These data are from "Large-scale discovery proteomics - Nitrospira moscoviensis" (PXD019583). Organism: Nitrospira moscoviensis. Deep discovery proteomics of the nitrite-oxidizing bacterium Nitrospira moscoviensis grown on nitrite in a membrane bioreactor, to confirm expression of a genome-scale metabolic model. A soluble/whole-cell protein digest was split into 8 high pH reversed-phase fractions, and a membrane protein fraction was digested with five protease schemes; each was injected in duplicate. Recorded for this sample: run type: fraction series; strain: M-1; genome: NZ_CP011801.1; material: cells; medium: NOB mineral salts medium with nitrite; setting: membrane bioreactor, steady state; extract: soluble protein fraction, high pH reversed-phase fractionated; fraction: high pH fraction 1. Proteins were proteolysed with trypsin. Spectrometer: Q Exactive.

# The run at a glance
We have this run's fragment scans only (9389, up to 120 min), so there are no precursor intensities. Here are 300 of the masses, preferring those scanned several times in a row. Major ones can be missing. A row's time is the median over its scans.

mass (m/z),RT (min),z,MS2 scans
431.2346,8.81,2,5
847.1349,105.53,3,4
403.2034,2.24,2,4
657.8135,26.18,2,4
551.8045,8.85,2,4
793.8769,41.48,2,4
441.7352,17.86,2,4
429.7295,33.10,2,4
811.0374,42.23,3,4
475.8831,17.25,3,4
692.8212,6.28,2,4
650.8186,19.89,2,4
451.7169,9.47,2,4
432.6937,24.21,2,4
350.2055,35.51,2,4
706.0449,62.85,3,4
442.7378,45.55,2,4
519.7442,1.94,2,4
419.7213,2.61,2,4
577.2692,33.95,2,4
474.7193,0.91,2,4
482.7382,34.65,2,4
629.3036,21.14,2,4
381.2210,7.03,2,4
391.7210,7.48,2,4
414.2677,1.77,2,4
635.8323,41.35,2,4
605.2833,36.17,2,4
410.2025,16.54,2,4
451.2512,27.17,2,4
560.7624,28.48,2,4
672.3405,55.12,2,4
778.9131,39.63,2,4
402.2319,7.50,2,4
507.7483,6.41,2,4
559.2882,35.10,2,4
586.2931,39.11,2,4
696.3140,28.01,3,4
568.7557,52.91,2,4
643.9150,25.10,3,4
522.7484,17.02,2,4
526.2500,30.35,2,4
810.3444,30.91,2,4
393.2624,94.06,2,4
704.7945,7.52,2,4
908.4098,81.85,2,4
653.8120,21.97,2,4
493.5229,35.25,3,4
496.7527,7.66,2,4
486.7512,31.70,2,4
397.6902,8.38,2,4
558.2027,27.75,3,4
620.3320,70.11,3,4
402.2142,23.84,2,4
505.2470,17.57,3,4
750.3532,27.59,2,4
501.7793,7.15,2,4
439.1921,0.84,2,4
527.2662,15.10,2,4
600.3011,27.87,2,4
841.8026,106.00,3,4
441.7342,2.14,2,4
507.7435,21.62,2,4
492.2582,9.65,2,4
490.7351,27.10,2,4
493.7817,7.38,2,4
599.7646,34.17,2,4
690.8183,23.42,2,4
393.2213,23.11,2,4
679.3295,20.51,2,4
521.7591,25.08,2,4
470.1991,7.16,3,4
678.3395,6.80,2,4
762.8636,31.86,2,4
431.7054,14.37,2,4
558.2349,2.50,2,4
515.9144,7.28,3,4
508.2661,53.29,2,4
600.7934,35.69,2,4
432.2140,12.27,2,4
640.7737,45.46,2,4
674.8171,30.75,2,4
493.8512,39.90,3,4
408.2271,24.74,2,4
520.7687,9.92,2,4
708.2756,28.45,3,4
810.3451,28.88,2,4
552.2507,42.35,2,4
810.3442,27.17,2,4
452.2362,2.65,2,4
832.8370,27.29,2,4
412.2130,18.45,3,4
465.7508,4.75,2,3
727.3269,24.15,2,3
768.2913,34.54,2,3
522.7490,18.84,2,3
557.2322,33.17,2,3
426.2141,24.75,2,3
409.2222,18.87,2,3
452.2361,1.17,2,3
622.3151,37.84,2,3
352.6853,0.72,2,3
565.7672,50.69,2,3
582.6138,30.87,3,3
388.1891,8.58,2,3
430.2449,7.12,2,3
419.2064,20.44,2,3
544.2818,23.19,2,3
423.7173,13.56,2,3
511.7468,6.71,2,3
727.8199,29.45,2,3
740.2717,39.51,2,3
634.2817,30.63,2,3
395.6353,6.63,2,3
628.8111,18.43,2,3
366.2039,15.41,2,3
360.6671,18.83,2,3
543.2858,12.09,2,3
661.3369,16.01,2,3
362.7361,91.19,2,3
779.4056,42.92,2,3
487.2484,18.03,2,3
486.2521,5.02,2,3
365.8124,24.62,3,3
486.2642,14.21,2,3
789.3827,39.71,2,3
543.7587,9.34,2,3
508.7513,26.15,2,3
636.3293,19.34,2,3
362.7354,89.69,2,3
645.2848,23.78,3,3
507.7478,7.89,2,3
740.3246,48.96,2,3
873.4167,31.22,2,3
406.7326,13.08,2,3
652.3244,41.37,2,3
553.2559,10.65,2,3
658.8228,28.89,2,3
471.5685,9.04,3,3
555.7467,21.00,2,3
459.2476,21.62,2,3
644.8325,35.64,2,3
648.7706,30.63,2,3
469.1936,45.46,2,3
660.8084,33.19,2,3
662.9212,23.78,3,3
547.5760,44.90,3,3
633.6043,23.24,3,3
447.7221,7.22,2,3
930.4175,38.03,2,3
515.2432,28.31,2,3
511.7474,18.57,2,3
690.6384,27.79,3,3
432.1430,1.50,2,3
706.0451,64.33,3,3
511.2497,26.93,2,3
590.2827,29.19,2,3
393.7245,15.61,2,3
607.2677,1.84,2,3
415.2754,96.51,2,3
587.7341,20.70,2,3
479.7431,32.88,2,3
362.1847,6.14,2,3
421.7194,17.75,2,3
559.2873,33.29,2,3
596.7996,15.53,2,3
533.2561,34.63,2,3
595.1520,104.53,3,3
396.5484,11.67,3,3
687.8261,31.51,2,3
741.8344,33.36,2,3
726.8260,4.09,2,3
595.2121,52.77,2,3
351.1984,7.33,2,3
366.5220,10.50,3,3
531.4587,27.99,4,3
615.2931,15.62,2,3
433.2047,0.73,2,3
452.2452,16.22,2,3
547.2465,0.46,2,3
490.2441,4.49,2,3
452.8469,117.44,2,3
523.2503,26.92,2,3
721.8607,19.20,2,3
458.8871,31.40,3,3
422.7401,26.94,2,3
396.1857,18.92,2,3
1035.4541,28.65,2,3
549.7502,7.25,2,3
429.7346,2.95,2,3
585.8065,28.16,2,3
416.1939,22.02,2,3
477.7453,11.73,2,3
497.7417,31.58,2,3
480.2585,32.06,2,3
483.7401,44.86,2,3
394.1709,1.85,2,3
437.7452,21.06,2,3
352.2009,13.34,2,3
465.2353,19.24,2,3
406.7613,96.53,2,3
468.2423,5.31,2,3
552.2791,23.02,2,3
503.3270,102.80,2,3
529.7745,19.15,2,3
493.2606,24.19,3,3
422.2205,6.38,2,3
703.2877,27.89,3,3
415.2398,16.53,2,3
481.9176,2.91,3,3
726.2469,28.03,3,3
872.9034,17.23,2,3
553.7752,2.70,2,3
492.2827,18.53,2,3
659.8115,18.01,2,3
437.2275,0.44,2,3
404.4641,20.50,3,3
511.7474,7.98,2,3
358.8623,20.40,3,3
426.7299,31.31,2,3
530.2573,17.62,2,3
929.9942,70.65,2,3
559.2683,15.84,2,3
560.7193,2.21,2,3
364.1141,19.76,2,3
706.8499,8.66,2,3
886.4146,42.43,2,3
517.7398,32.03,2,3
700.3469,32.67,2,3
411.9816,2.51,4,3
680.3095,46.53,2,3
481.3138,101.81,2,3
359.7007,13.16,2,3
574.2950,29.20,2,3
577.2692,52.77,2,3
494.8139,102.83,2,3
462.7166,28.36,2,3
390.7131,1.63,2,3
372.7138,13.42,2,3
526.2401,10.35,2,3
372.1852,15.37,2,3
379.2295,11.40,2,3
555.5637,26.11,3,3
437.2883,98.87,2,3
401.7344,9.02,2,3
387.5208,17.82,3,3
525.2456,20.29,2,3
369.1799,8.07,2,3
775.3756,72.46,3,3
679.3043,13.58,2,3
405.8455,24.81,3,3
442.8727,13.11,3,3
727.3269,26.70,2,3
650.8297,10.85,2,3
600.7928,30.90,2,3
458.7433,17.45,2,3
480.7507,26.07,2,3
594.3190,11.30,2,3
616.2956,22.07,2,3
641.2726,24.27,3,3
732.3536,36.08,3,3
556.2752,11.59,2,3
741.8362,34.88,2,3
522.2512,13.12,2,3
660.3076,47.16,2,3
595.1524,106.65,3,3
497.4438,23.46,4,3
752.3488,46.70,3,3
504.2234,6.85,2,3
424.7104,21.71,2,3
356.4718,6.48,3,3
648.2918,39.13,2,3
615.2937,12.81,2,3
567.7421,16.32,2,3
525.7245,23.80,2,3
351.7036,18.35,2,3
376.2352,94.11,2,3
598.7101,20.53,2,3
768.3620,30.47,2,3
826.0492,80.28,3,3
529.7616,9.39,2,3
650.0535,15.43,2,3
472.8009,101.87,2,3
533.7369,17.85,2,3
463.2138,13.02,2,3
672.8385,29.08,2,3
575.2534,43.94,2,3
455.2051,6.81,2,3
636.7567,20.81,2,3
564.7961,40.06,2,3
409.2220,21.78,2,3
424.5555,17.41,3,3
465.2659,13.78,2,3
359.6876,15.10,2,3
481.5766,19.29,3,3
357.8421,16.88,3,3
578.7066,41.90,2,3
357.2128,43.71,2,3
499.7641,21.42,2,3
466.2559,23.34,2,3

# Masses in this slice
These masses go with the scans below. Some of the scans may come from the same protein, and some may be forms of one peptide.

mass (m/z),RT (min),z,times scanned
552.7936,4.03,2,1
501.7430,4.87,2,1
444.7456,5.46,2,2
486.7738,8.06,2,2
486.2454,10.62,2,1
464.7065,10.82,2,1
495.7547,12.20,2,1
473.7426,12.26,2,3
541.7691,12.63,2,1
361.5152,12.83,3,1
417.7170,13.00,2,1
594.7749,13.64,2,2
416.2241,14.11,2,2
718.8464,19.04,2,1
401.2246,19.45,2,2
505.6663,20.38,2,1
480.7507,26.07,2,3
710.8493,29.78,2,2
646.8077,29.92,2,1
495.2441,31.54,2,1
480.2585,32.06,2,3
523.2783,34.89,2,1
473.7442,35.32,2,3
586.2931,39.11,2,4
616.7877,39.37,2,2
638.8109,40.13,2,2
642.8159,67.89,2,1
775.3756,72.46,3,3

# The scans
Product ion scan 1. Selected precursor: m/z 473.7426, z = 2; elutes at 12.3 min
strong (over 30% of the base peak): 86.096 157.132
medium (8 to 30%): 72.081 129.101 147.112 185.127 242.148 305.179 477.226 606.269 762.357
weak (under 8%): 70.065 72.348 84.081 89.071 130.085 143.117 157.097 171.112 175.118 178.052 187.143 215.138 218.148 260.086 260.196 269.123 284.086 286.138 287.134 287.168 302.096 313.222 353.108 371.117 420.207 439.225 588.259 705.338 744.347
Sequence: AIGVEGDSAK
Probability: 99%
Source protein: Putative Ferredoxin-NADP(+) reductase (NITMOv2_2087, A0A0K2GCC5)
Matched peaks:
- y1, 147.11
- y2, 218.15
- y3, 305.18
- y4, 420.21
- y5, 477.23
- y6, 606.27
- y7, 705.34
- y8, 762.36
- b2, 185.13
- b3, 242.15
- y1-H2O, 129.10
- y1-NH3, 130.09
- y3-H2O, 287.17
- y6-H2O, 588.26
- y8-H2O, 744.35
- a2, 157.13
- internal-IG-CO, 143.12
- internal-GV, 157.10
- internal-IG, 171.11
- internal-GDS, 260.09
- internal-EGD-H2O, 284.09
- internal-GVE, 286.14
- internal-EGD, 302.10
- imm(V), 72.08
- imm(K-NH3), 84.08
- imm(L/I), 86.10

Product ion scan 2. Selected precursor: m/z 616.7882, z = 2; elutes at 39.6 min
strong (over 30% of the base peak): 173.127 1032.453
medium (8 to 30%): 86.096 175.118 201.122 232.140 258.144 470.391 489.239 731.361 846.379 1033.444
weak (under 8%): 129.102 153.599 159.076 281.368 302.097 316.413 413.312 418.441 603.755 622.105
Sequence: SLGEDLEQEGR
Probability: 99%
Source protein: Segregation and condensation protein B (scpB, A0A0K2G9Y9)
Matched peaks:
- y1, 175.12
- y2, 232.14
- y4, 489.24
- y6, 731.36
- y9, 1032.45
- b2, 201.12
- b3, 258.14
- a2, 173.13
- internal-GED, 302.10
- imm(L/I), 86.10

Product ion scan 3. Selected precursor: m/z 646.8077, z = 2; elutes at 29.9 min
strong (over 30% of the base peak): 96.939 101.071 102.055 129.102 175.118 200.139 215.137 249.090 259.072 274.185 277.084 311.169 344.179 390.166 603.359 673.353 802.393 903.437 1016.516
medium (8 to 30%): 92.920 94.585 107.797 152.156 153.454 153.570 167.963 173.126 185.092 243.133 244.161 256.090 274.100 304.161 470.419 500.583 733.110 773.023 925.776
Sequence: M(ox)ELTEQQIER
Probability: 99%
Source protein: Molybdopterin-synthase adenylyltransferase (moeB, A0A0K2GDY5)
Matched peaks:
- y1, 175.12
- y2, 304.16
- y5, 673.35
- y6, 802.39
- y7, 903.44
- y8, 1016.52
- b2, 277.08
- b3, 390.17
- b2-H2O, 259.07
- a2, 249.09
- internal-ELT, 344.18
- imm(Q), 101.07
- imm(E), 102.06

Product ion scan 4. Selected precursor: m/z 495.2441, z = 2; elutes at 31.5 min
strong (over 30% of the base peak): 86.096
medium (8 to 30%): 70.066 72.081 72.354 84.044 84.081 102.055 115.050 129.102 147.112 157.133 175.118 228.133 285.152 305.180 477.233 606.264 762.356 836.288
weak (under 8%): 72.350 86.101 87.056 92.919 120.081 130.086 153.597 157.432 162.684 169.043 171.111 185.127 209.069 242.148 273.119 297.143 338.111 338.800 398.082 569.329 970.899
Compared with scan 1, this peptide measures about 43.00 Da heavier. The peaks in common include that scan's y1, y3, y5, y6 and y8. Moved by the same mass: that scan's b2 to 228.13, b3 to 285.15.
Sequence: (carb)-AIGVEGDSAK
Probability: 85%
Source protein: Putative Ferredoxin-NADP(+) reductase (NITMOv2_2087, A0A0K2GCC5)
Matched peaks:
- y1, 147.11
- y3, 305.18
- y5, 477.23
- y6, 606.26
- y8, 762.36
- b1, 115.05
- b2, 228.13
- b3, 285.15
- y1-H2O, 129.10
- y1-NH3, 130.09
- a1, 87.06
- internal-IG, 171.11
- imm(V), 72.08
- imm(E-H2O), 84.04
- imm(K-NH3), 84.08
- imm(L/I), 86.10
- imm(E), 102.06

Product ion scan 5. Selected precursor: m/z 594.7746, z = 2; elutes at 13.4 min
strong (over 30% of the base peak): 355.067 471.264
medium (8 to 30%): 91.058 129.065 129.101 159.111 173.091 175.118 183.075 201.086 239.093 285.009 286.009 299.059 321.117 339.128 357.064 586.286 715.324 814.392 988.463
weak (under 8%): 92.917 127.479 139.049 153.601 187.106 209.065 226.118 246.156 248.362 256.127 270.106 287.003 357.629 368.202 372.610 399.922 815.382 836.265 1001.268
Sequence: EASSVEDPQAR
Probability: 99%
Source protein: Three-Cys-motif partner protein TcmP (NITMOv2_3048, A0A0K2GFT0)
Matched peaks:
- y1, 175.12
- y2, 246.16
- y4, 471.26
- y5, 586.29
- y6, 715.32
- y7, 814.39
- y9, 988.46
- b2, 201.09
- b2-H2O, 183.08
- b3-H2O, 270.11
- a2, 173.09
- internal-SV-CO, 159.11
- internal-SV, 187.11
- internal-PQ, 226.12

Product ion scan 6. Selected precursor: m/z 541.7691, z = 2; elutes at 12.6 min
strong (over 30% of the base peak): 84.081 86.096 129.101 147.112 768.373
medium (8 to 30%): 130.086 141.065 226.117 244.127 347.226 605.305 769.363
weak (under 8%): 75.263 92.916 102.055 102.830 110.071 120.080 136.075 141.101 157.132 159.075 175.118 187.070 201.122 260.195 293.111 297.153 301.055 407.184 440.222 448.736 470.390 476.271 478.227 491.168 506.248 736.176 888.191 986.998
Sequence: ADKYEESLK
Probability: 99%
Source protein: FlgO domain-containing protein (NITMOv2_1088, A0A0K2G9I6)
Matched peaks:
- y1, 147.11
- y2, 260.20
- y3, 347.23
- y4, 476.27
- y5, 605.31
- y6, 768.37
- y7²⁺, 448.74
- y8²⁺, 506.25
- b2, 187.07
- b4, 478.23
- y1-H2O, 129.10
- y1-NH3, 130.09
- y7-NH3²⁺, 440.22
- b3-H2O, 297.15
- a2, 159.08
- internal-SL, 201.12
- internal-DK, 244.13
- internal-YE, 293.11
- imm(K-NH3), 84.08
- imm(L/I), 86.10
- imm(E), 102.06
- imm(Y), 136.08

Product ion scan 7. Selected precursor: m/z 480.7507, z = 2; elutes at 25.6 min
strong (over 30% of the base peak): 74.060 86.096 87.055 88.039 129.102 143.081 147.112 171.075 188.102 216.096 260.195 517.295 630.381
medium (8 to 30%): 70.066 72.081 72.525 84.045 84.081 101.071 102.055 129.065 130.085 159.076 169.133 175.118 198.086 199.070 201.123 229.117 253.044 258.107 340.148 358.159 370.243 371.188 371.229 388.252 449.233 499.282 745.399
Sequence: NTDLEQLK
Probability: 99%
Source protein: Type I restriction enzyme endonuclease subunit (NITMOv2_1464, A0A0K2GA96)
Matched peaks:
- y1, 147.11
- y2, 260.20
- y3, 388.25
- y4, 517.30
- y5, 630.38
- y6, 745.40
- b2, 216.10
- y1-H2O, 129.10
- y1-NH3, 130.09
- y3-H2O, 370.24
- y3-NH3, 371.23
- y4-H2O, 499.28
- b2-H2O, 198.09
- b2-NH3, 199.07
- a1, 87.06
- a2, 188.10
- internal-DL-CO, 201.12
- internal-DL, 229.12
- internal-EQ, 258.11
- internal-DLE-H2O, 340.15
- internal-DLE, 358.16
- internal-LEQ, 371.19
- imm(T), 74.06
- imm(E-H2O), 84.05
- imm(K-NH3), 84.08
- imm(L/I), 86.10
- imm(D), 88.04
- imm(Q), 101.07
- imm(E), 102.06

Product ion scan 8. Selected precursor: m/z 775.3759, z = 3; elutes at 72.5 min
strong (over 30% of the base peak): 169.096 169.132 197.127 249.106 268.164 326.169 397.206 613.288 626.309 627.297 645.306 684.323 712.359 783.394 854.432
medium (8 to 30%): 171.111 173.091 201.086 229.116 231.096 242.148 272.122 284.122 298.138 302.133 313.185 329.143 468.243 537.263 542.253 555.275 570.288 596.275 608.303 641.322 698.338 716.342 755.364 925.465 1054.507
Sequence: AVAAQEAAAAAEPAVESAAPVEATE
Probability: 99%
Source protein: Uncharacterized protein (NITMOv2_4300, A0A0K2GJ63)
Matched peaks:
- y2, 249.11
- y6, 645.31
- y7, 716.34
- b2, 171.11
- b3, 242.15
- b4, 313.19
- b6, 570.29
- b7, 641.32
- b8, 712.36
- b9, 783.39
- b10, 854.43
- b11, 925.47
- b12, 1054.51
- y2-H2O, 231.10
- y3-H2O, 302.13
- y6-H2O, 627.30
- y7-H2O, 698.34
- internal-PA, 169.10
- internal-PV-CO, 169.13
- internal-AT, 173.09
- internal-PV, 197.13
- internal-EA, 201.09
- internal-VE, 229.12
- internal-PAV, 268.16
- internal-EAA, 272.12
- internal-AEP, 298.14
- internal-PVE, 326.17
- internal-AQE, 329.14
- internal-EPAV, 397.21
- internal-PAVESA, 555.28

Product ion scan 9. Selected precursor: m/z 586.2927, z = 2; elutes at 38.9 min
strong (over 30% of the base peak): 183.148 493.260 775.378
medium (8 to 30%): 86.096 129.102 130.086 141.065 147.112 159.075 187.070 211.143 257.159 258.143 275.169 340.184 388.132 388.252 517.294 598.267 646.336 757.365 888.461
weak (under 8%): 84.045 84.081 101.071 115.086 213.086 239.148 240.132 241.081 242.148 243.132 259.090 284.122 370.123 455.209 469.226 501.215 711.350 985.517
Sequence: ADPIEEEIQK
Probability: 99%
Source protein: Glutaredoxin (grxD, A0A0K2GHQ0)
Matched peaks:
- y1, 147.11
- y2, 275.17
- y3, 388.25
- y4, 517.29
- y5, 646.34
- y6, 775.38
- y7, 888.46
- y8, 985.52
- y8²⁺, 493.26
- b2, 187.07
- b3, 284.12
- y1-H2O, 129.10
- y1-NH3, 130.09
- y2-H2O, 257.16
- y2-NH3, 258.14
- y6-H2O, 757.37
- a2, 159.08
- internal-PI-CO, 183.15
- internal-PI, 211.14
- internal-DP, 213.09
- internal-EE-H2O, 241.08
- internal-IQ, 242.15
- internal-IE, 243.13
- internal-EE, 259.09
- internal-PIE, 340.18
- internal-EEE-H2O, 370.12
- internal-EEE, 388.13
- internal-DPIE, 455.21
- internal-PIEE, 469.23
- internal-IEEE, 501.22
- internal-PIEEE, 598.27
- internal-PIEEEI, 711.35
- imm(E-H2O), 84.05
- imm(K-NH3), 84.08
- imm(L/I), 86.10
- imm(Q), 101.07

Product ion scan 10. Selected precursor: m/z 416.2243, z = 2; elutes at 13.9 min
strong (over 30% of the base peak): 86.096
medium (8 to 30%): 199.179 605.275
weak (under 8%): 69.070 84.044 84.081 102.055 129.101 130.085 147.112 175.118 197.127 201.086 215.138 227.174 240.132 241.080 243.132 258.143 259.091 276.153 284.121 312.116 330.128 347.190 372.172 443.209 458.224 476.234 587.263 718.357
Sequence: ILEEAEK
Probability: 95%
Source protein: Putative Ferredoxin-NADP(+) reductase (NITMOv2_2087, A0A0K2GCC5)
Matched peaks:
- y1, 147.11
- y2, 276.15
- y3, 347.19
- y4, 476.23
- y5, 605.28
- y6, 718.36
- b2, 227.17
- y1-H2O, 129.10
- y1-NH3, 130.09
- y2-H2O, 258.14
- y4-H2O, 458.22
- y5-H2O, 587.26
- a2, 199.18
- internal-EA, 201.09
- internal-LE-CO, 215.14
- internal-EE-H2O, 241.08
- internal-LE, 243.13
- internal-EE, 259.09
- internal-EEA-H2O, 312.12
- internal-EEA, 330.13
- internal-LEE, 372.17
- internal-LEEA, 443.21
- imm(E-H2O), 84.04
- imm(K-NH3), 84.08
- imm(L/I), 86.10
- imm(E), 102.06

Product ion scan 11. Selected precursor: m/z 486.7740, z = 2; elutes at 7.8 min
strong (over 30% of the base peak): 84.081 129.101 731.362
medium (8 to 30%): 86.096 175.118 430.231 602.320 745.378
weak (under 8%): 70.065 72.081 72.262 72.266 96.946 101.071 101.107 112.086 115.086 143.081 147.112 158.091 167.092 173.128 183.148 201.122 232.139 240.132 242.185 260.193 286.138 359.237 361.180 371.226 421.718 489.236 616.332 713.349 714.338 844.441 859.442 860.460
Sequence: KVEQELAR
Probability: 90%
Source protein: Type I restriction enzyme endonuclease subunit (NITMOv2_1464, A0A0K2GA96)
Matched peaks:
- y1, 175.12
- y3, 359.24
- y5, 616.33
- y6, 745.38
- y7, 844.44
- y1-NH3, 158.09
- a1, 101.11
- imm(V), 72.08
- imm(K-NH3), 84.08
- imm(L/I), 86.10
- imm(Q), 101.07
- imm(R-NH3), 112.09
Likely also present: IKEIQEGR (2+, m/z 486.77): y2 232.14, b2 242.19, y3 361.18, b3 371.23, y4 489.24, y5 602.32, y6 731.36

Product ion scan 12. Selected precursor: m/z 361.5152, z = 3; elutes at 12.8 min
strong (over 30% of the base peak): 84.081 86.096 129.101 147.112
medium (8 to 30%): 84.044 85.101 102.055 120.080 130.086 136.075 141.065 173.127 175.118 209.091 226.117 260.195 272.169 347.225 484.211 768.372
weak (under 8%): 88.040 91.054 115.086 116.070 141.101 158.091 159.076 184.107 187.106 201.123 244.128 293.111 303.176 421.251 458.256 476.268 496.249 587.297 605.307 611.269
Same neutral mass as scan 6, in a different charge state and at about the same time. Shared peaks include scan 6's y1, y2, y3, y4, y5 and y6.
Sequence: ADKYEESLK
Probability: 99%
Source protein: FlgO domain-containing protein (NITMOv2_1088, A0A0K2G9I6)
Matched peaks:
- y1, 147.11
- y2, 260.20
- y3, 347.23
- y4, 476.27
- y5, 605.31
- y6, 768.37
- y1-H2O, 129.10
- y1-NH3, 130.09
- y4-H2O, 458.26
- y5-H2O, 587.30
- a2, 159.08
- imm(E-H2O), 84.04
- imm(K-NH3), 84.08
- imm(L/I), 86.10
- imm(D), 88.04
- imm(E), 102.06
- imm(Y), 136.08

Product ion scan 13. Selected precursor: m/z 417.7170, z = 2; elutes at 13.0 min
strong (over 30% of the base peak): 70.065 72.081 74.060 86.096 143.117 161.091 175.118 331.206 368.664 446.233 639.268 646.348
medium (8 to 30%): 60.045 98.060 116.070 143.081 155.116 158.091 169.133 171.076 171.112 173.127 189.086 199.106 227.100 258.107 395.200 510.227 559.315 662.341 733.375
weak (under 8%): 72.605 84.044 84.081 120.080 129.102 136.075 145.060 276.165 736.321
Sequence: TSSLDGVR
Probability: 99%
Source protein: 3-hydroxyacid dehydrogenase (NITMOv2_4821, A0A0K2GK06)
Matched peaks:
- y1, 175.12
- y3, 331.21
- y4, 446.23
- y5, 559.32
- y6, 646.35
- y7, 733.38
- b2, 189.09
- y1-NH3, 158.09
- b2-H2O, 171.08
- b3-H2O, 258.11
- a1, 74.06
- a2, 161.09
- imm(S), 60.05
- imm(V), 72.08
- imm(L/I), 86.10
Likely also present: VPEDGYR (2+, m/z 418.20): y3 395.20, y4 510.23, y5 639.27, y6 736.32

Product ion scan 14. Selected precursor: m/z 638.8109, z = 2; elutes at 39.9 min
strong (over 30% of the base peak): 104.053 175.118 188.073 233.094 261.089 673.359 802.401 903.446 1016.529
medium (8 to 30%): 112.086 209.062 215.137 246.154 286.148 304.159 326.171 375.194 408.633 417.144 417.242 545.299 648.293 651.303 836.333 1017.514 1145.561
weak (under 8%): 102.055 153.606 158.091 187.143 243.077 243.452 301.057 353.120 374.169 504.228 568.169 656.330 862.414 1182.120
Against scan 3, this peptide measures about 15.99 Da lighter. Shared peaks include scan 3's y1, y2, y5, y6, y7 and y8. Moved by the same mass: scan 3's b2 to 261.09, b3 to 374.17.
Sequence: MELTEQQIER
Probability: 99%
Source protein: Molybdopterin-synthase adenylyltransferase (moeB, A0A0K2GDY5)
Matched peaks:
- y1, 175.12
- y2, 304.16
- y3, 417.24
- y4, 545.30
- y5, 673.36
- y6, 802.40
- y7, 903.45
- y8, 1016.53
- y9, 1145.56
- b2, 261.09
- b3, 374.17
- y1-NH3, 158.09
- y2-H2O, 286.15
- y5-NH3, 656.33
- b2-H2O, 243.08
- a2, 233.09
- internal-LT-CO, 187.14
- internal-LT, 215.14
- imm(E), 102.06
- imm(M), 104.05
- imm(R-NH3), 112.09

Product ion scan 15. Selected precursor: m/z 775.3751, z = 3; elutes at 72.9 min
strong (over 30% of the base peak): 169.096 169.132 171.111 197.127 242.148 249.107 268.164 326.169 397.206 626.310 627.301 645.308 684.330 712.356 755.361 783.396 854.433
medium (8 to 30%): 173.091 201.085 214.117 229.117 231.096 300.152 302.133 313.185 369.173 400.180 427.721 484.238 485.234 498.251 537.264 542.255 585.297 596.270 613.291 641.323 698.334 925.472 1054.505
Same precursor as scan 8 and at about the same time. Shared peaks include that scan's b7, b8, b9, b10, b11, b12, y2 and y6.
Sequence: AVAAQEAAAAAEPAVESAAPVEATE
Probability: 90%
Source protein: Uncharacterized protein (NITMOv2_4300, A0A0K2GJ63)
Matched peaks:
- y2, 249.11
- y6, 645.31
- b2, 171.11
- b3, 242.15
- b4, 313.19
- b7, 641.32
- b8, 712.36
- b9, 783.40
- b10, 854.43
- b11, 925.47
- b12, 1054.51
- y2-H2O, 231.10
- y3-H2O, 302.13
- y6-H2O, 627.30
- y7-H2O, 698.33
- internal-PA, 169.10
- internal-PV-CO, 169.13
- internal-AT, 173.09
- internal-PV, 197.13
- internal-EA, 201.09
- internal-AAA, 214.12
- internal-VE, 229.12
- internal-PAV, 268.16
- internal-AVE, 300.15
- internal-PVE, 326.17
- internal-AAEP, 369.17
- internal-EPAV, 397.21
- internal-AAQE, 400.18
- internal-PAVES, 484.24
- internal-PVEAT, 498.25

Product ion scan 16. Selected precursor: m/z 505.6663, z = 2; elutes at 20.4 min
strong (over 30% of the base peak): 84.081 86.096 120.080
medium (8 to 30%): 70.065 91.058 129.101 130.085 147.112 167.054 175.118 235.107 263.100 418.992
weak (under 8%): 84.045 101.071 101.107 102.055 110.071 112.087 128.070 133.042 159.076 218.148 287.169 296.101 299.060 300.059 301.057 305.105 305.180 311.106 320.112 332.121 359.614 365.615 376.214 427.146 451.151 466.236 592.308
Sequence: not identified

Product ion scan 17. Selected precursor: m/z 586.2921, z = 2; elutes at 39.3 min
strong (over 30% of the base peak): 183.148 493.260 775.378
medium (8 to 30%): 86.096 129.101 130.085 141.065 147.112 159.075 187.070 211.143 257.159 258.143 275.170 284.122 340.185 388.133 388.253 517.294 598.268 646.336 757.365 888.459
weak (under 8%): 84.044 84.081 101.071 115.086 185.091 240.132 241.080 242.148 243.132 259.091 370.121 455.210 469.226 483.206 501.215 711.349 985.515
The same precursor as scan 9 and at about the same time. The peaks in common include that scan's y2, y3, y4, y5, y6, y7, y8 and y8²⁺.
Sequence: ADPIEEEIQK
Probability: 99%
Source protein: Glutaredoxin (grxD, A0A0K2GHQ0)
Matched peaks:
- y1, 147.11
- y2, 275.17
- y3, 388.25
- y4, 517.29
- y5, 646.34
- y6, 775.38
- y7, 888.46
- y8, 985.52
- y8²⁺, 493.26
- b2, 187.07
- b3, 284.12
- y1-H2O, 129.10
- y1-NH3, 130.09
- y2-H2O, 257.16
- y2-NH3, 258.14
- y6-H2O, 757.37
- a2, 159.08
- internal-PI-CO, 183.15
- internal-PI, 211.14
- internal-EE-H2O, 241.08
- internal-IQ, 242.15
- internal-IE, 243.13
- internal-EE, 259.09
- internal-PIE, 340.19
- internal-EEE-H2O, 370.12
- internal-EEE, 388.13
- internal-DPIE, 455.21
- internal-PIEE, 469.23
- internal-IEEE, 501.22
- internal-PIEEE, 598.27
- internal-PIEEEI, 711.35
- imm(E-H2O), 84.04
- imm(K-NH3), 84.08
- imm(L/I), 86.10
- imm(Q), 101.07

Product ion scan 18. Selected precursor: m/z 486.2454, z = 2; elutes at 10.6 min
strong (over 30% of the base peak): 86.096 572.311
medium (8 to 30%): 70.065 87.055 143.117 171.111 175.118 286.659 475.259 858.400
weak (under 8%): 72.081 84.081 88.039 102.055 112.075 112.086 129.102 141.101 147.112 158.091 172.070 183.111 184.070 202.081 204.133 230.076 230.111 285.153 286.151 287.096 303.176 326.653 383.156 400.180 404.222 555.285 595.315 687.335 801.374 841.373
Sequence: LGNDPATQR
Probability: 99%
Source protein: Aminopeptidase (NITMOv2_0271, A0A0K2G701)
Matched peaks:
- y1, 175.12
- y2, 303.18
- y3, 404.22
- y4, 475.26
- y5, 572.31
- y5²⁺, 286.66
- y6, 687.34
- y7, 801.37
- y8, 858.40
- b2, 171.11
- b3, 285.15
- b4, 400.18
- y1-NH3, 158.09
- y2-NH3, 286.15
- y5-NH3, 555.29
- y8-NH3, 841.37
- b4-NH3, 383.16
- a2, 143.12
- internal-GN, 172.07
- internal-ND-CO, 202.08
- internal-ND, 230.08
- internal-TQ, 230.11
- internal-GND, 287.10
- imm(P), 70.07
- imm(L/I), 86.10
- imm(N), 87.06
- imm(D), 88.04
- imm(R-NH3), 112.09

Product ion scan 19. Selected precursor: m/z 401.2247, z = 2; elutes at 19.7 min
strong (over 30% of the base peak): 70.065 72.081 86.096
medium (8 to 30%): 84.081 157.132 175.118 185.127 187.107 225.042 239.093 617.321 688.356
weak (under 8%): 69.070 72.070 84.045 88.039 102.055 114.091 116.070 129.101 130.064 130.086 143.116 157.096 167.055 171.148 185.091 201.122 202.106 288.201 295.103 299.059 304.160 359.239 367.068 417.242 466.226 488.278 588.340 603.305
Sequence: IAEEAIR
Probability: 80%
Competing matches: LAEEALR [10%]
Source protein: Methionine aminopeptidase (map, A0A0K2G9K7)
Matched peaks under the best match:
- y1, 175.12
- y2, 288.20
- y3, 359.24
- y4, 488.28
- y5, 617.32
- y6, 688.36
- b2, 185.13
- a2, 157.13
- imm(E-H2O), 84.05
- imm(L/I), 86.10
- imm(E), 102.06

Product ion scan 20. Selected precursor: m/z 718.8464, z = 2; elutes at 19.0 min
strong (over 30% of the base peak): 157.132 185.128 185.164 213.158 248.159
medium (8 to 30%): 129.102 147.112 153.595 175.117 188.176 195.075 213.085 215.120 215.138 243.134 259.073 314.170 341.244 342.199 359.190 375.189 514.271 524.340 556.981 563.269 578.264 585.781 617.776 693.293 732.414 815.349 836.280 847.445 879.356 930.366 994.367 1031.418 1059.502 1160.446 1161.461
Sequence: ALEM(ox)EDNKLETK
Probability: 99%
Source protein: Putative Ferredoxin-NADP(+) reductase (NITMOv2_2087, A0A0K2GCC5)
Matched peaks:
- y1, 147.11
- y2, 248.16
- y6, 732.41
- y7, 847.45
- b2, 185.13
- b3, 314.17
- y1-H2O, 129.10
- y3-H2O, 359.19
- y10-H2O²⁺, 617.78
- b8-NH3, 930.37
- a2, 157.13

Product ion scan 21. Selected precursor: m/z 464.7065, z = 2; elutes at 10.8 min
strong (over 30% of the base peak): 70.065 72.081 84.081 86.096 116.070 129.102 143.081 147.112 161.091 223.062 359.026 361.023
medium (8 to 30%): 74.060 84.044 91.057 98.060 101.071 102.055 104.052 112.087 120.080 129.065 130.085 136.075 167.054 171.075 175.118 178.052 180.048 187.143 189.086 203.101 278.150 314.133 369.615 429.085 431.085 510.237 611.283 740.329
Sequence: STETTMMK
Probability: 99%
Source protein: Putative Quercetin 2,3-dioxygenase (NITMOv2_0011, A0A0K2G6A6)
Matched peaks:
- y1, 147.11
- y2, 278.15
- y4, 510.24
- y5, 611.28
- y6, 740.33
- b2, 189.09
- y1-H2O, 129.10
- y1-NH3, 130.09
- b2-H2O, 171.08
- a2, 161.09
- imm(T), 74.06
- imm(E-H2O), 84.04
- imm(K-NH3), 84.08
- imm(E), 102.06
- imm(M), 104.05

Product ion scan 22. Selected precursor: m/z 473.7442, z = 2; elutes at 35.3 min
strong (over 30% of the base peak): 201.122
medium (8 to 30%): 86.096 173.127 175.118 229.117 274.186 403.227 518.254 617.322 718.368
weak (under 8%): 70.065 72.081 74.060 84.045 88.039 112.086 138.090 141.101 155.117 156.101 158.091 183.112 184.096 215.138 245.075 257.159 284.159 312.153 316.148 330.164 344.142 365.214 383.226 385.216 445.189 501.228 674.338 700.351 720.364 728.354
Sequence: DLTVDEVR
Probability: 99%
Source protein: Putative Ferredoxin-NADP(+) reductase (NITMOv2_2087, A0A0K2GCC5)
Matched peaks:
- y1, 175.12
- y2, 274.19
- y3, 403.23
- y4, 518.25
- y5, 617.32
- y6, 718.37
- b2, 229.12
- b3, 330.16
- y1-NH3, 158.09
- y2-NH3, 257.16
- y3-H2O, 385.22
- y4-NH3, 501.23
- y6-H2O, 700.35
- b3-H2O, 312.15
- a1, 88.04
- a2, 201.12
- internal-LT, 215.14
- internal-DE, 245.08
- internal-TVD, 316.15
- internal-VDE, 344.14
- internal-TVDE, 445.19
- imm(V), 72.08
- imm(T), 74.06
- imm(E-H2O), 84.05
- imm(L/I), 86.10
- imm(R-NH3), 112.09

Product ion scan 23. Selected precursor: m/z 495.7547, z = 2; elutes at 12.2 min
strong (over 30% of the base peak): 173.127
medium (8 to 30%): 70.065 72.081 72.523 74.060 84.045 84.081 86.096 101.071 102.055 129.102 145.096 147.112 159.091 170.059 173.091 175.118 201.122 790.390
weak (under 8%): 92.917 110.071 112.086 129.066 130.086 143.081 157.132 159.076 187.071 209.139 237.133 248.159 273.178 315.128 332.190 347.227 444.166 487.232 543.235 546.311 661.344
Sequence: TVEDAGAVTK
Probability: 99%
Source protein: BioF2-like acetyltransferase domain-containing protein (NITMOv2_3382, A0A0K2GFZ2)
Matched peaks:
- y1, 147.11
- y2, 248.16
- y3, 347.23
- y7, 661.34
- y8, 790.39
- b2, 201.12
- y1-H2O, 129.10
- y1-NH3, 130.09
- a1, 74.06
- a2, 173.13
- internal-AG-CO, 101.07
- internal-AG, 129.07
- internal-DA-CO, 159.08
- internal-DA, 187.07
- internal-DAGA, 315.13
- imm(V), 72.08
- imm(E-H2O), 84.05
- imm(K-NH3), 84.08
- imm(E), 102.06

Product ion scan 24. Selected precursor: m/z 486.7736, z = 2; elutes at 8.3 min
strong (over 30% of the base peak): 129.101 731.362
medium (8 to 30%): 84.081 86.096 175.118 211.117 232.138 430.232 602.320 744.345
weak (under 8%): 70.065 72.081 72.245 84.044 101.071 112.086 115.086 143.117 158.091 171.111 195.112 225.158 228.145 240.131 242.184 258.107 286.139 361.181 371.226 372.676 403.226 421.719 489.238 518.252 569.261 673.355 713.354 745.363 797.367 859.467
Sequence: IKEIQEGR
Probability: 99%
Source protein: Ferredoxin (NITMOv2_0694, A0A0K2G870)
Matched peaks:
- y1, 175.12
- y2, 232.14
- y3, 361.18
- y4, 489.24
- y5, 602.32
- y6, 731.36
- y7²⁺, 430.23
- b2, 242.18
- b3, 371.23
- y1-NH3, 158.09
- y6-H2O, 713.35
- y7-NH3²⁺, 421.72
- b2-NH3, 225.16
- internal-QE, 258.11
- imm(E-H2O), 84.04
- imm(K-NH3), 84.08
- imm(L/I), 86.10
- imm(Q), 101.07
- imm(R-NH3), 112.09
Likely also present: ARPEDIDR (2+, m/z 486.25): b2 228.15, y3 403.23, y4 518.25, b5 569.26, y6 744.35, b7 797.37

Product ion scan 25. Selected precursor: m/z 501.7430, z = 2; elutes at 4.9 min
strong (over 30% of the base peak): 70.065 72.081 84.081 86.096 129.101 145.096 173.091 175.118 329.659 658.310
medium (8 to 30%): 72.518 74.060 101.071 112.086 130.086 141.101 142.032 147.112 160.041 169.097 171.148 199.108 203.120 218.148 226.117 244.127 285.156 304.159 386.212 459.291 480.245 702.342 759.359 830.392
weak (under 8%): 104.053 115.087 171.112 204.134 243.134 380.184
Sequence: TAATPQEER
Probability: 99%
Source protein: Aminopeptidase (NITMOv2_0271, A0A0K2G701)
Matched peaks:
- y1, 175.12
- y2, 304.16
- y5, 658.31
- y5²⁺, 329.66
- y6, 759.36
- y6²⁺, 380.18
- y7, 830.39
- b2, 173.09
- b3, 244.13
- b3-H2O, 226.12
- a1, 74.06
- a2, 145.10
- internal-TP-CO, 171.11
- internal-TP, 199.11
- imm(P), 70.07
- imm(Q), 101.07
- imm(R-NH3), 112.09

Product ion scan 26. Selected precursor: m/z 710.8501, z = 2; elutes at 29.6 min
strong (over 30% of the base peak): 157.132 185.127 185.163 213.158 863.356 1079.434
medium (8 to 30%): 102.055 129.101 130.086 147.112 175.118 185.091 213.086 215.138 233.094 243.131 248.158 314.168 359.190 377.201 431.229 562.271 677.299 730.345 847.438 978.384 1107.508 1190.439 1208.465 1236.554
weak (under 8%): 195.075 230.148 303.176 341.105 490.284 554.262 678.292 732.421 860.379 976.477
Relative to scan 20, this peptide measures about 15.99 Da lighter. Recurring here: scan 20's b2, b3, y1, y2, y6 and y7.
Sequence: ALEMEDNKLETK
Probability: 99%
Source protein: Putative Ferredoxin-NADP(+) reductase (NITMOv2_2087, A0A0K2GCC5)
Matched peaks:
- y1, 147.11
- y2, 248.16
- y3, 377.20
- y4, 490.28
- y6, 732.42
- y7, 847.44
- y8, 976.48
- y9, 1107.51
- y9²⁺, 554.26
- y10, 1236.55
- b2, 185.13
- b3, 314.17
- y1-H2O, 129.10
- y1-NH3, 130.09
- y2-H2O, 230.15
- y3-H2O, 359.19
- a2, 157.13
- imm(E), 102.06
Likely also present: VLETDGEDMQQR (2+, m/z 710.82): y1 175.12, b2 213.16, y2 303.18, y3 431.23, y4 562.27, y5 677.30, y7 863.36, y8 978.38, y9 1079.43

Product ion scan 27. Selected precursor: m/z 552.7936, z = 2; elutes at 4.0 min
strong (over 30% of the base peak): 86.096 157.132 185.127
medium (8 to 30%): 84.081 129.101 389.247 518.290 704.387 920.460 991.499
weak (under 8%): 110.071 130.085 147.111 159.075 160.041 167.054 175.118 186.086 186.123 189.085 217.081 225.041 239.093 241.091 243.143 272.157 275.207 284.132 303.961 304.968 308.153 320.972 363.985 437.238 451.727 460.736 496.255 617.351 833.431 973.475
Sequence: IASESVEGGKK
Probability: 99%
Source protein: Aminopeptidase (NITMOv2_0271, A0A0K2G701)
Matched peaks:
- y1, 147.11
- y2, 275.21
- y4, 389.25
- y5, 518.29
- y6, 617.35
- y7, 704.39
- y8, 833.43
- y9, 920.46
- y9²⁺, 460.74
- y10, 991.50
- y10²⁺, 496.26
- b2, 185.13
- b3, 272.16
- y1-H2O, 129.10
- y1-NH3, 130.09
- y9-H2O²⁺, 451.73
- a2, 157.13
- internal-AS, 159.08
- internal-GK, 186.12
- internal-SE-CO, 189.09
- internal-SE, 217.08
- internal-GGK, 243.14
- imm(K-NH3), 84.08
- imm(L/I), 86.10

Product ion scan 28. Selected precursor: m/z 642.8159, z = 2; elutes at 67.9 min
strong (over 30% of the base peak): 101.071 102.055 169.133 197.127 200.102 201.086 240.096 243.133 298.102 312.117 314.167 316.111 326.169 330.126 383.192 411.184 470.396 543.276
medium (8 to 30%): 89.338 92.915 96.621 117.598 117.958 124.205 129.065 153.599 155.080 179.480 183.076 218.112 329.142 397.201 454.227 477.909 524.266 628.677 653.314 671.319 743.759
Sequence: EADLLEAPVEQA
Probability: 90%
Source protein: Segregation and condensation protein B (scpB, A0A0K2G9Y9)
Matched peaks:
- y2, 218.11
- y5, 543.28
- b2, 201.09
- b3, 316.11
- b6, 671.32
- y2-H2O, 200.10
- y3-H2O, 329.14
- y3-NH3, 330.13
- b2-H2O, 183.08
- b3-H2O, 298.10
- b4-H2O, 411.18
- b5-H2O, 524.27
- b6-H2O, 653.31
- a1, 102.06
- internal-LEA, 314.17
- internal-PVE, 326.17
- internal-PVEQ, 454.23
- imm(Q), 101.07

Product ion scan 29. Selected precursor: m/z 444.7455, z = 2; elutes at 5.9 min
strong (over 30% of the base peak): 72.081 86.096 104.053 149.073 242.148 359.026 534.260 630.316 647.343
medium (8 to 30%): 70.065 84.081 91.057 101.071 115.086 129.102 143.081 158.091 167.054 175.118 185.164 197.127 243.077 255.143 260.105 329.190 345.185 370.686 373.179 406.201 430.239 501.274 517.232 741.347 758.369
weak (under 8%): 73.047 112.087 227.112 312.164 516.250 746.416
Sequence: AAVIQSGSR
Probability: 99%
Source protein: Succinate dehydrogenase/fumarate reductase, Fe-S protein subunit (sdhB, A0A0K2GJ86)
Matched peaks:
- y1, 175.12
- y4, 406.20
- y5, 534.26
- y6, 647.34
- y7, 746.42
- b2, 143.08
- b3, 242.15
- y1-NH3, 158.09
- y5-H2O, 516.25
- y5-NH3, 517.23
- y6-NH3, 630.32
- a2, 115.09
- imm(V), 72.08
- imm(L/I), 86.10
- imm(Q), 101.07
- imm(R-NH3), 112.09
Likely also present: MQEATGPR (2+, m/z 445.21): b2 260.11, y3 329.19, y4 430.24, y5 501.27, y7 758.37

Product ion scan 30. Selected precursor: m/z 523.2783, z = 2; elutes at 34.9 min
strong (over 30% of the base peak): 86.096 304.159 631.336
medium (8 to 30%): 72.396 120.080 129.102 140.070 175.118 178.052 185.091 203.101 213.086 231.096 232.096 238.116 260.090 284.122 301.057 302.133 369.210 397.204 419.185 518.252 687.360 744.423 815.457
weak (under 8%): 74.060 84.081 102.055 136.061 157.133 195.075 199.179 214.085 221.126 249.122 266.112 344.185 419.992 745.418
Sequence: ETALLVDER
Probability: 99%
Source protein: Aminopeptidase (NITMOv2_0271, A0A0K2G701)
Matched peaks:
- y1, 175.12
- y2, 304.16
- y3, 419.19
- y4, 518.25
- y5, 631.34
- y6, 744.42
- y7, 815.46
- b2, 231.10
- b3, 302.13
- b2-H2O, 213.09
- b3-H2O, 284.12
- b4-H2O, 397.20
- a1, 102.06
- a2, 203.10
- imm(T), 74.06
- imm(L/I), 86.10

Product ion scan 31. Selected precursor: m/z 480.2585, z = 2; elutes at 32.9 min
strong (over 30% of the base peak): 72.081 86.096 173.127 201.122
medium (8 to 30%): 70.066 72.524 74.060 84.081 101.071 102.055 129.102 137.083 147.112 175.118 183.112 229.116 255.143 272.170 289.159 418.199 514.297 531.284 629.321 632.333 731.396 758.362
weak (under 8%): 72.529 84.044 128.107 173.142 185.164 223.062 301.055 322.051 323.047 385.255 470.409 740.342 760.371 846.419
Sequence: LDVTIENR
Probability: 99%
Source protein: FlgO domain-containing protein (NITMOv2_1088, A0A0K2G9I6)
Matched peaks:
- y1, 175.12
- y2, 289.16
- y3, 418.20
- y4, 531.28
- y5, 632.33
- y6, 731.40
- y7, 846.42
- b2, 229.12
- a2, 201.12
- imm(V), 72.08
- imm(T), 74.06
- imm(E-H2O), 84.04
- imm(L/I), 86.10
- imm(E), 102.06
Likely also present: TVEDELPR (2+, m/z 479.74): y2 272.17, y3 385.26, y4 514.30, y5 629.32, y6 758.36

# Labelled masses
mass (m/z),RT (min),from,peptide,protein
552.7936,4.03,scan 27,IASESVEGGKK,Aminopeptidase (A0A0K2G701)
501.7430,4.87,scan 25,TAATPQEER,Aminopeptidase (A0A0K2G701)
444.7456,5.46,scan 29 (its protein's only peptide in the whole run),AAVIQSGSR,sdhB (rests on one peptide)
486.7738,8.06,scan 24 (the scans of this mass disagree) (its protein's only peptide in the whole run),IKEIQEGR,Ferredoxin (A0A0K2G870) (rests on one peptide)
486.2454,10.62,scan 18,LGNDPATQR,Aminopeptidase (A0A0K2G701)
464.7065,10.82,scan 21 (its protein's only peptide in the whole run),STETTMMK,"Putative Quercetin 2,3-dioxygenase (A0A0K2G6A6) (rests on one peptide)"
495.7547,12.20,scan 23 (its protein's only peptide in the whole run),TVEDAGAVTK,BioF2-like acetyltransferase domain-containing protein (A0A0K2GFZ2) (rests on one peptide)
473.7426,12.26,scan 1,AIGVEGDSAK,Putative Ferredoxin-NADP(+) reductase (A0A0K2GCC5)
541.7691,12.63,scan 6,ADKYEESLK,FlgO domain-containing protein (A0A0K2G9I6)
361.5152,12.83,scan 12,ADKYEESLK,FlgO domain-containing protein (A0A0K2G9I6)
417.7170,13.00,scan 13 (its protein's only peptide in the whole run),TSSLDGVR,3-hydroxyacid dehydrogenase (A0A0K2GK06) (rests on one peptide)
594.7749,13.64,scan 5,EASSVEDPQAR,Three-Cys-motif partner protein TcmP (A0A0K2GFT0)
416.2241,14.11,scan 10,ILEEAEK,Putative Ferredoxin-NADP(+) reductase (A0A0K2GCC5)
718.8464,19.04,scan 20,ALEM(ox)EDNKLETK,Putative Ferredoxin-NADP(+) reductase (A0A0K2GCC5)
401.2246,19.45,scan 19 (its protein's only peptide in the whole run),IAEEAIR (I or L uncertain),map (rests on one peptide)
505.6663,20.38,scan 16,unassigned,-
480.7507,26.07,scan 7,NTDLEQLK,Type I restriction enzyme endonuclease subunit (A0A0K2GA96)
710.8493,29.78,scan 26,ALEMEDNKLETK,Putative Ferredoxin-NADP(+) reductase (A0A0K2GCC5)
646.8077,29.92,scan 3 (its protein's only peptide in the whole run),M(ox)ELTEQQIER,moeB (rests on one peptide)
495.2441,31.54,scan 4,(carb)-AIGVEGDSAK,Putative Ferredoxin-NADP(+) reductase (A0A0K2GCC5)
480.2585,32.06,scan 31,LDVTIENR,FlgO domain-containing protein (A0A0K2G9I6)
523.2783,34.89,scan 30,ETALLVDER,Aminopeptidase (A0A0K2G701)
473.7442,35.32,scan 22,DLTVDEVR,Putative Ferredoxin-NADP(+) reductase (A0A0K2GCC5)
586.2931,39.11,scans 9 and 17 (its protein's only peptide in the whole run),ADPIEEEIQK,grxD (rests on one peptide)
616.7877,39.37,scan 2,SLGEDLEQEGR,scpB
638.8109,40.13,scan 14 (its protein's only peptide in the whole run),MELTEQQIER,moeB (rests on one peptide)
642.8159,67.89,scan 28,EADLLEAPVEQA,scpB
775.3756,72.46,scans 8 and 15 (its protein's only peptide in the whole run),AVAAQEAAAAAEPAVESAAPVEATE,Uncharacterized protein (A0A0K2GJ63) (rests on one peptide)

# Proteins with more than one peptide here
- Scans 1, 4, 10, 20, 22 and 26: 4 peptides of Putative Ferredoxin-NADP(+) reductase (NITMOv2_2087, A0A0K2GCC5). These scans cover residues 86-93, 111-120, 266-277 and 415-421 of its 450 residues.
- Scans 2 and 28: 2 peptides of Segregation and condensation protein B (scpB, A0A0K2G9Y9). These scans cover residues 89-99 and 272-283 of its 283 residues.
- Scans 6, 12 and 31: 2 peptides of FlgO domain-containing protein (NITMOv2_1088, A0A0K2G9I6). These scans cover residues 27-35 and 217-224 of its 322 residues.
- Scans 7 and 11: 2 peptides of Type I restriction enzyme endonuclease subunit (NITMOv2_1464, A0A0K2GA96). These scans cover residues 563-570 and 884-891 of its 1060 residues.
- Scans 18, 25, 27 and 30: 4 peptides of Aminopeptidase (NITMOv2_0271, A0A0K2G701). These scans cover residues 222-232, 329-337, 708-716 and 762-770 of its 901 residues.